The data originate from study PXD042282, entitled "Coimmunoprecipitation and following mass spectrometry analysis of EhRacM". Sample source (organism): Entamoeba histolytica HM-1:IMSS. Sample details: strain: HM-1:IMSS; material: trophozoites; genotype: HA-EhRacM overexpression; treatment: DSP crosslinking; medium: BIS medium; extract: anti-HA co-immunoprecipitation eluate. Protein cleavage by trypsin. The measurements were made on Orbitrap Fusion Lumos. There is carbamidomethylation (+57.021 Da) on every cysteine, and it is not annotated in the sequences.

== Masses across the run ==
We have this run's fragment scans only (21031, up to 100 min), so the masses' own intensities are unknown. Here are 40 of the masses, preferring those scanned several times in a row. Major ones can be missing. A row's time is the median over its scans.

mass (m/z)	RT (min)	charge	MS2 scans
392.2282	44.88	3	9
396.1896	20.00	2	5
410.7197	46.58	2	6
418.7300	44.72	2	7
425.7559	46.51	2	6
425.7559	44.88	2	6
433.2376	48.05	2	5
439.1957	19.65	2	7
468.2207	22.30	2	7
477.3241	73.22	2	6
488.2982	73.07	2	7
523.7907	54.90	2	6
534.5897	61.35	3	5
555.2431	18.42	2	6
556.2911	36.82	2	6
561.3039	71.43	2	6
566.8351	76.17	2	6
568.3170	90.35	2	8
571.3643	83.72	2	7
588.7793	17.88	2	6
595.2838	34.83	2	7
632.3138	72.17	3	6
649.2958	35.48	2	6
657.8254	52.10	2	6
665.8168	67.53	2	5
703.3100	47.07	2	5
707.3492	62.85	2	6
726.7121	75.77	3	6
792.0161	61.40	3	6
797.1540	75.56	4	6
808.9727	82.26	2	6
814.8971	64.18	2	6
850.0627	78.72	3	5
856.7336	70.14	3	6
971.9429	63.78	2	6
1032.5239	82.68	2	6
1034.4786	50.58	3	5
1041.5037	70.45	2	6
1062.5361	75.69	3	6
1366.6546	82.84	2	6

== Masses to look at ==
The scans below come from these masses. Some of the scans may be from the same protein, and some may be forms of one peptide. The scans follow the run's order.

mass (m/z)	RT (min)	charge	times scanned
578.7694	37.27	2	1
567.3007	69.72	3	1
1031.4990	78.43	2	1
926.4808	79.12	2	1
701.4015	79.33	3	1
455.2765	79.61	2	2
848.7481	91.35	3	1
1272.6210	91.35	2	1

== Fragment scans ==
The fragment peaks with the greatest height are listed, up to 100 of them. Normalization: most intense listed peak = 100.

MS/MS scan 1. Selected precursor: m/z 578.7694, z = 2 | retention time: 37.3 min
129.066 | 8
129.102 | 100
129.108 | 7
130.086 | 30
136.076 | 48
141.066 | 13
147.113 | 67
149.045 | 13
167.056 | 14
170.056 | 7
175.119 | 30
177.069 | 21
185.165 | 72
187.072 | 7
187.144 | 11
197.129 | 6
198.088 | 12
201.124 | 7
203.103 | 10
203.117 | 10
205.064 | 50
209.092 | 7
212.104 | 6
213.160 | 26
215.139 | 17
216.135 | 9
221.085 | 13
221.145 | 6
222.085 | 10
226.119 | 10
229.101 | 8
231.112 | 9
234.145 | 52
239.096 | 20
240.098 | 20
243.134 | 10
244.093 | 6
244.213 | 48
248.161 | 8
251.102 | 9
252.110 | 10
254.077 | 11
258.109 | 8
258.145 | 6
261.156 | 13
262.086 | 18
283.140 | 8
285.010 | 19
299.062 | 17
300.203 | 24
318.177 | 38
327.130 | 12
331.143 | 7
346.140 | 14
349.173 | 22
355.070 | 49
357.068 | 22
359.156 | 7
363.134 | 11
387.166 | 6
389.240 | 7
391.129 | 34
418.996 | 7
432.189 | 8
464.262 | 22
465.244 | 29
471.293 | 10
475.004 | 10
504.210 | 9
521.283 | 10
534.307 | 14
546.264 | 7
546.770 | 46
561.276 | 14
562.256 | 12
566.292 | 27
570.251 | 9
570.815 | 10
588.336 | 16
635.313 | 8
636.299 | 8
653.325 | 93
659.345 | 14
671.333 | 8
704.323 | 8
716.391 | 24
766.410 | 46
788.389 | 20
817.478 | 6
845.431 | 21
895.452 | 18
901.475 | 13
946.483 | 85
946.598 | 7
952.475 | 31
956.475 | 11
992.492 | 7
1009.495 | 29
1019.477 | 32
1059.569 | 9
Peak assignments: y1 at 147.11 | y2 at 261.16 | y3 at 318.18 | y4 at 465.24 | y5 at 566.29 | y6 at 653.33 | y7 at 766.41 | y8 at 895.45 | y9 at 952.48 | y10 at 1009.50 | b2 at 205.06 | b3 at 262.09 | b4 at 391.13 | b5 at 504.21 | y1-H2O at 129.10 | y1-NH3 at 130.09 | y6-H2O at 635.31 | y6-NH3 at 636.30 | b2-CH4SO at 141.07 | b3-CH4SO at 198.09 | b4-CH4SO at 327.13 | a2 at 177.07 | a4 at 363.13 | prec-CH4SO++ at 546.77 | prec-NH3++ at 570.25 | int(GGE) at 244.09
Candidates, best first:
1) M(ox)GGEISTFGNK	0.99

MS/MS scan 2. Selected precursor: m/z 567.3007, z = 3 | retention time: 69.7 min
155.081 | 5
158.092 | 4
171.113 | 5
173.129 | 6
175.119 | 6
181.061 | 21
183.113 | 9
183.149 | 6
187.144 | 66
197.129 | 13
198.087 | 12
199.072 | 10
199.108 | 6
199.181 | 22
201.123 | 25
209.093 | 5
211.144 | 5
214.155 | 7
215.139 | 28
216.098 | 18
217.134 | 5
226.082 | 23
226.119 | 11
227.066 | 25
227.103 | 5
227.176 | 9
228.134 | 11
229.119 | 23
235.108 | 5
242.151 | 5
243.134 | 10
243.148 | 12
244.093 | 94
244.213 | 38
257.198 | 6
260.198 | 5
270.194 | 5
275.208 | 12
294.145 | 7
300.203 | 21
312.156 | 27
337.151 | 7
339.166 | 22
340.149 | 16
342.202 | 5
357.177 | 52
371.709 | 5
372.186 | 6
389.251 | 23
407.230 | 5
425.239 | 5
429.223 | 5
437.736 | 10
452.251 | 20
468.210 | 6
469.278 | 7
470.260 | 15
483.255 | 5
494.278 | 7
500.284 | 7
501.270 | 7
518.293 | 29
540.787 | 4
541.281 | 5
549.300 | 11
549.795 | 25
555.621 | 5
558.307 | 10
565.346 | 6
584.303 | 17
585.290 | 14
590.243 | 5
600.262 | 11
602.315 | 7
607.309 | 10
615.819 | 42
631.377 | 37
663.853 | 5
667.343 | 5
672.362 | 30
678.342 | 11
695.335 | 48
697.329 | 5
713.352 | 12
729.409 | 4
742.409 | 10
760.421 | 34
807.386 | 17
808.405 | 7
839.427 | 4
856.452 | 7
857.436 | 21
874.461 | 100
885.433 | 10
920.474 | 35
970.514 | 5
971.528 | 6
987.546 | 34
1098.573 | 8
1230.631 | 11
Peak assignments: y2 at 275.21 | y3 at 389.25 | y4 at 518.29 | y5 at 631.38 | y6 at 760.42 | y7 at 874.46 | y7++ at 437.74 | y8 at 987.55 | y8++ at 494.28 | y9++ at 558.31 | y10 at 1230.63 | y10++ at 615.82 | y11++ at 672.36 | b2 at 244.09 | b3 at 357.18 | b4 at 470.26 | b5 at 585.29 | b6 at 713.35 | y2-H2O at 257.20 | y4-H2O at 500.28 | y4-NH3 at 501.27 | y6-H2O at 742.41 | y6-H2O++ at 371.71 | y7-H2O at 856.45 | y7-NH3 at 857.44 | y7-NH3++ at 429.22 | y8-NH3 at 970.51 | y9-NH3 at 1098.57 | y9-H2O++ at 549.30 | y9-NH3++ at 549.80 | y10-NH3++ at 607.31 | y11-NH3++ at 663.85 | b2-H2O at 226.08 | b2-NH3 at 227.07 | b3-H2O at 339.17 | b3-NH3 at 340.15 | b4-H2O at 452.25 | b6-H2O at 695.34 | a2 at 216.10 | int(IL-CO) at 199.18 | int(DI-CO) at 201.12 | int(QI-CO) at 214.16 | int(EL-CO) at 215.14 | int(IL) at 227.18 | int(IN) at 228.13 | int(DI) at 229.12 | int(QI) at 242.15 | int(EL) at 243.13 | int(DIL) at 342.20 | int(ENK) at 372.19
Candidates, best first:
1) QDILDQINELENKK	0.99

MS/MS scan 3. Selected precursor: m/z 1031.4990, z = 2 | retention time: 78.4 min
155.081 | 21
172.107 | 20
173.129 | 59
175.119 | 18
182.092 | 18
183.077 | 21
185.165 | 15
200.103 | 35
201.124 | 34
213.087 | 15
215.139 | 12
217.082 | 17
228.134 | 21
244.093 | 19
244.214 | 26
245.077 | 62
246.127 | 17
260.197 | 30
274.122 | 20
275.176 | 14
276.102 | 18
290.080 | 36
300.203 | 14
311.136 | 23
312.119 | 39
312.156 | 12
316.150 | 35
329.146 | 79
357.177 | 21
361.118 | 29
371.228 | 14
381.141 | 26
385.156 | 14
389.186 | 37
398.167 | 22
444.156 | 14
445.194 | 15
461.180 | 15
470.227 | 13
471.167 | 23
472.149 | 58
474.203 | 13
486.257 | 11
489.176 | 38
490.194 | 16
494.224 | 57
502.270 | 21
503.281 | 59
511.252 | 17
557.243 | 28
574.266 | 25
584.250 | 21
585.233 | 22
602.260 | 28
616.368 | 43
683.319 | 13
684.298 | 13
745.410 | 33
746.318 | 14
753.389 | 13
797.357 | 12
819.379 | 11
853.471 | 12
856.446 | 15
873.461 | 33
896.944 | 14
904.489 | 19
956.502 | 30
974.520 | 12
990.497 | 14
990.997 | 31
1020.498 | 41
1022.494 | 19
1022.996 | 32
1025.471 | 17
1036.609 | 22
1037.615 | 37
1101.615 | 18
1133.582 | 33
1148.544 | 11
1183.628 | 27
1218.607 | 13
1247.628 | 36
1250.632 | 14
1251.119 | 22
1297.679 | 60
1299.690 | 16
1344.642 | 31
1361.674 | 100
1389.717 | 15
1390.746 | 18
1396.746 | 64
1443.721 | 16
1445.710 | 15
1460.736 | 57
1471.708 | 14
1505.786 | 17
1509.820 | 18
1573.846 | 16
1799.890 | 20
Peak assignments: y2 at 260.20 | y4 at 503.28 | y5 at 616.37 | y6 at 745.41 | y7 at 873.46 | y8 at 1020.50 | y9 at 1133.58 | y10 at 1247.63 | y11 at 1361.67 | y12 at 1460.74 | b2 at 200.10 | b3 at 329.15 | b4 at 489.18 | b5 at 602.26 | y3-H2O at 371.23 | y4-NH3 at 486.26 | y7-NH3 at 856.45 | y8-CH4SO at 956.50 | y10-CH4SO at 1183.63 | y11-CH4SO at 1297.68 | y11-NH3 at 1344.64 | y12-CH4SO at 1396.75 | y12-NH3 at 1443.72 | y13-CH4SO at 1509.82 | b2-H2O at 182.09 | b2-NH3 at 183.08 | b3-H2O at 311.14 | b3-NH3 at 312.12 | b4-H2O at 471.17 | b4-NH3 at 472.15 | b5-H2O at 584.25 | b5-NH3 at 585.23 | b6-H2O at 683.32 | b6-NH3 at 684.30 | b7-H2O at 797.36 | b9-NH3 at 1025.47 | a2 at 172.11 | a4 at 461.18 | a5 at 574.27 | prec-H2O++ at 1022.49 | prec-NH3++ at 1023.00 | int(NL) at 228.13 | int(NE) at 244.09 | int(CI-CO) at 246.13 | int(CI) at 274.12 | int(M(ox)Q) at 276.10 | int(EC) at 290.08 | int(ELN) at 357.18 | int(AEC) at 361.12 | int(LM(ox)Q) at 389.19 | int(AECI) at 474.20
Candidates, best first:
1) QAECIVNNLM(ox)QELNEIK	0.99

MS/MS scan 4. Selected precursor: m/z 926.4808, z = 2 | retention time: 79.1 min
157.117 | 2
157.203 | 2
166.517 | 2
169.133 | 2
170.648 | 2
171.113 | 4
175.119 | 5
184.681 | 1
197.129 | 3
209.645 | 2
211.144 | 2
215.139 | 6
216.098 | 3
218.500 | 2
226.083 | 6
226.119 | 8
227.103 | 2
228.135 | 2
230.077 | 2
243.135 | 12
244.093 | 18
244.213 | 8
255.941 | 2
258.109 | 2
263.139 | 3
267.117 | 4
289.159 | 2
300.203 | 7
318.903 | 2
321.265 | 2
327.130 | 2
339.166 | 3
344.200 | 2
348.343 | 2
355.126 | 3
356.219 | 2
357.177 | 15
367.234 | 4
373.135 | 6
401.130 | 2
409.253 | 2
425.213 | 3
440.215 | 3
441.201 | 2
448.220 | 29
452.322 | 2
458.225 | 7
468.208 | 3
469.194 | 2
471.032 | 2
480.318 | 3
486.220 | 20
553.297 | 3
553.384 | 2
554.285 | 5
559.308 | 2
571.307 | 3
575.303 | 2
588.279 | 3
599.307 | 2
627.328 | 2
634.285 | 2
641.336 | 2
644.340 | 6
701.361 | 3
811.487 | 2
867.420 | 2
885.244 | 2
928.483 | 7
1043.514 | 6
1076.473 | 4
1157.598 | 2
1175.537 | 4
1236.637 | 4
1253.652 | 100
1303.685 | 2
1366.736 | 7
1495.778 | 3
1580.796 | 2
Peak assignments: y1 at 175.12 | y3 at 425.21 | y4 at 588.28 | y5 at 701.36 | y7 at 928.48 | y8 at 1043.51 | y10 at 1253.65 | y10++ at 627.33 | y11 at 1366.74 | y12 at 1495.78 | b2 at 243.14 | b3 at 357.18 | b4 at 486.22 | b5 at 599.31 | y10-NH3 at 1236.64 | b3-H2O at 339.17 | b4-H2O at 468.21 | b4-NH3 at 469.19 | a2 at 215.14 | a4 at 458.23 | a5 at 571.31 | int(IP) at 211.14 | int(EN-CO) at 216.10 | int(EN-H2O) at 226.08 | int(NI) at 228.14 | int(DN) at 230.08 | int(EN) at 244.09 | int(ENE-H2O) at 355.13 | int(ENE) at 373.14 | int(PIDN) at 440.22 | int(PIDNI) at 553.30
Candidates, best first:
1) IENEIPIDNIIYSYR	0.99

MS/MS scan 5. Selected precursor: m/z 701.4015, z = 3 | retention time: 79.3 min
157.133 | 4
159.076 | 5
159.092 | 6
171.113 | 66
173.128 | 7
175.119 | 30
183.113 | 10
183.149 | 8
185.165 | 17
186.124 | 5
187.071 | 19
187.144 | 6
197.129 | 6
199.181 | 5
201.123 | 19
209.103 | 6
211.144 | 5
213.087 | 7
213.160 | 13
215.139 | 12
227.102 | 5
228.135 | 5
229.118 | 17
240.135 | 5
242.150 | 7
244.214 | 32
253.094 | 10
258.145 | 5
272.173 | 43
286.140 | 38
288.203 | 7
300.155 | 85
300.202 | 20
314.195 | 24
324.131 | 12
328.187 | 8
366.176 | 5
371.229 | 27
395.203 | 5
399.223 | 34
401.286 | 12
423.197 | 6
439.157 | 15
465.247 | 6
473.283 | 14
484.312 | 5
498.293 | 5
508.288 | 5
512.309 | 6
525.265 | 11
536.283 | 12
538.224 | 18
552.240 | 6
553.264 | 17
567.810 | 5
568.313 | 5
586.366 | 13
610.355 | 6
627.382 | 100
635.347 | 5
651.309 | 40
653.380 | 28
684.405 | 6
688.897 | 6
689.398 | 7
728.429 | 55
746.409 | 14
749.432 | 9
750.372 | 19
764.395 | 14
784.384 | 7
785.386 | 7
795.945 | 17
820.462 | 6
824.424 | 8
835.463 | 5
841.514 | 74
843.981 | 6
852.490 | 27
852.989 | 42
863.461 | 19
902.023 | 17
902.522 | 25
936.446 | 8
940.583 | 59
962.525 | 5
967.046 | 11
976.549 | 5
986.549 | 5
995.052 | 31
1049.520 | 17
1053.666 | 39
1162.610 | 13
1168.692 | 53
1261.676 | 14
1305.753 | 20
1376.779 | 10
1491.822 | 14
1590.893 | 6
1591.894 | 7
Peak assignments: y1 at 175.12 | y2 at 288.20 | y3 at 401.29 | y5 at 627.38 | y5++ at 314.20 | y6 at 728.43 | y7 at 841.51 | y8 at 940.58 | y9 at 1053.67 | y10 at 1168.69 | y11 at 1305.75 | y11++ at 653.38 | y12 at 1376.78 | y12++ at 688.90 | y13 at 1491.82 | y13++ at 746.41 | y14 at 1590.89 | y14++ at 795.95 | y15++ at 852.49 | y16++ at 902.02 | y18++ at 995.05 | b2 at 171.11 | b3 at 300.16 | b4 at 399.22 | b5 at 512.31 | b10 at 1049.52 | b10++ at 525.27 | b11 at 1162.61 | b12 at 1261.68 | y5-NH3 at 610.36 | y15-NH3++ at 843.98 | y18-NH3++ at 986.55 | a4 at 371.23 | a5 at 484.31 | int(GE-CO) at 159.08 | int(VI-CO) at 185.17 | int(GE) at 187.07 | int(LT-CO) at 187.14 | int(LT-H2O) at 197.13 | int(EV-CO) at 201.12 | int(AH) at 209.10 | int(VI) at 213.16 | int(LT) at 215.14 | int(PE) at 227.10 | int(EV) at 229.12 | int(HD) at 253.09 | int(GEV) at 286.14 | int(DAH) at 324.13 | int(IVD) at 328.19 | int(HDI) at 366.18 | int(VDAH) at 423.20 | int(DAHD) at 439.16 | int(HDIV) at 465.25 | y12++ 13C at 689.40 | y15++ 13C at 852.99 | y16++ 13C at 902.52 | y14 13C at 1591.89
Candidates, best first:
1) LGEVIVDAHDIVLTPELIR	0.99

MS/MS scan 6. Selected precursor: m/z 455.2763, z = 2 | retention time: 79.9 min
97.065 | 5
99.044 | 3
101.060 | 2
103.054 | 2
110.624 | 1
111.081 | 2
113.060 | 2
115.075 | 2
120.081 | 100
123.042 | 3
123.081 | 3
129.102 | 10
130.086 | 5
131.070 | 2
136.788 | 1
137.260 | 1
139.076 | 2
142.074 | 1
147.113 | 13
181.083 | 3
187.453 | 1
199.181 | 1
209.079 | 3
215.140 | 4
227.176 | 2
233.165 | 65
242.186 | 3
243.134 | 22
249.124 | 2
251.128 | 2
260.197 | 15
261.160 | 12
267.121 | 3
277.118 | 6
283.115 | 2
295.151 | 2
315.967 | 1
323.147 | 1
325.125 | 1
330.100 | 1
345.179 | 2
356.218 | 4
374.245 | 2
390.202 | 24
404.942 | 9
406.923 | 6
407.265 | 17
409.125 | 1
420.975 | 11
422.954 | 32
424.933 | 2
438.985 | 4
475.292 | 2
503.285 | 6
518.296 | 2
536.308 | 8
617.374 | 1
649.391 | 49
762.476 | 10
Peak assignments: y1 at 147.11 | y2 at 260.20 | y3 at 407.27 | y4 at 536.31 | y5 at 649.39 | y6 at 762.48 | b2 at 261.16 | b3 at 374.25 | b4 at 503.29 | y1-H2O at 129.10 | y1-NH3 at 130.09 | y2-H2O at 242.19 | y4-H2O at 518.30 | a2 at 233.17 | a4 at 475.29 | int(IL-CO) at 199.18 | int(LE-CO) at 215.14 | int(IL) at 227.18 | int(LE) at 243.13 | int(EF-CO) at 249.12 | int(EF) at 277.12 | int(ILE) at 356.22 | int(LEF) at 390.20 | imm(F) at 120.08
Candidates, best first:
1) FILEFLK	0.99

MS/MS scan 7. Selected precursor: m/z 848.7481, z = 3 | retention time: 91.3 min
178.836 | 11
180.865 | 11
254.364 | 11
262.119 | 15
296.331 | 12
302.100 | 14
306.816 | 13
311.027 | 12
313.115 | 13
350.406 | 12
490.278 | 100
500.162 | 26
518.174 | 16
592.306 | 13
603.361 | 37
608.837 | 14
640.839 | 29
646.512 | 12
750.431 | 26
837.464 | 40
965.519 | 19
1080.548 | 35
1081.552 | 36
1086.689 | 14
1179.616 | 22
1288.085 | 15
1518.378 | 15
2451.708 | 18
Peak assignments: y4 at 490.28 | y5 at 603.36 | y6 at 750.43 | y7 at 837.46 | y8 at 965.52 | y9 at 1080.55 | y10 at 1179.62 | b5 at 518.17 | b5-H2O at 500.16 | int(NF) at 262.12 | int(ADD) at 302.10 | y9 13C at 1081.55
Candidates, best first:
1) ESADDITTSAINFVDQSFIPAFR	0.90

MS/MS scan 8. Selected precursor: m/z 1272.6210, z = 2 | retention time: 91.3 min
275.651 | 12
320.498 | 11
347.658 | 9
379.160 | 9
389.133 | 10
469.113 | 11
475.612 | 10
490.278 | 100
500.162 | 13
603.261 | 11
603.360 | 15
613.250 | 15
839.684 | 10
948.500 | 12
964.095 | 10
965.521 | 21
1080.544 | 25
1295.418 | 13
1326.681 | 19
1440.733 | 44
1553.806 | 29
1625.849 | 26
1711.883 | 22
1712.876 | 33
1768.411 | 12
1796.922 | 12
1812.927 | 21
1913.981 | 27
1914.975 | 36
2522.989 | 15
Same neutral mass as scan 7, at another charge and at about the same time. The peaks in common include scan 7's y4, y5, y8 and y9.
Peak assignments: y4 at 490.28 | y5 at 603.36 | y8 at 965.52 | y9 at 1080.54 | y11 at 1326.68 | y12 at 1440.73 | y13 at 1553.81 | y15 at 1711.88 | y16 at 1812.93 | y17 at 1913.98 | y8-NH3 at 948.50 | b5-H2O at 500.16 | b6-H2O at 613.25 | int(SADD) at 389.13 | y15 13C at 1712.88 | y17 13C at 1914.98
Candidates, best first:
1) ESADDITTSAINFVDQSFIPAFR	0.90

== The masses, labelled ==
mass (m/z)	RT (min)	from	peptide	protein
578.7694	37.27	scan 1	M(ox)GGEISTFGNK	Chorein N-terminal domain-containing protein (C4LXW4)
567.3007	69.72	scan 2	QDILDQINELENKK	Chorein N-terminal domain-containing protein (C4LXW4)
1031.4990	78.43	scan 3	QAECIVNNLM(ox)QELNEIK	Chorein N-terminal domain-containing protein (C4LXW4)
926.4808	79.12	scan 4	IENEIPIDNIIYSYR	Chorein N-terminal domain-containing protein (C4LXW4)
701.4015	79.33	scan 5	LGEVIVDAHDIVLTPELIR	Chorein N-terminal domain-containing protein (C4LXW4)
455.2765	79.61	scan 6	FILEFLK	Chorein N-terminal domain-containing protein (C4LXW4)
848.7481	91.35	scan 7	ESADDITTSAINFVDQSFIPAFR	Chorein N-terminal domain-containing protein (C4LXW4)
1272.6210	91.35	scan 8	ESADDITTSAINFVDQSFIPAFR	Chorein N-terminal domain-containing protein (C4LXW4)

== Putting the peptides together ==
- Scans 1, 2, 3, 4, 5, 6, 7 and 8: 7 peptides of Chorein N-terminal domain-containing protein (EHI_087840, C4LXW4). These scans cover residues 88-106, 172-186, 410-416, 725-735, 742-764, 984-1000 and 1011-1024 of its 1042 residues.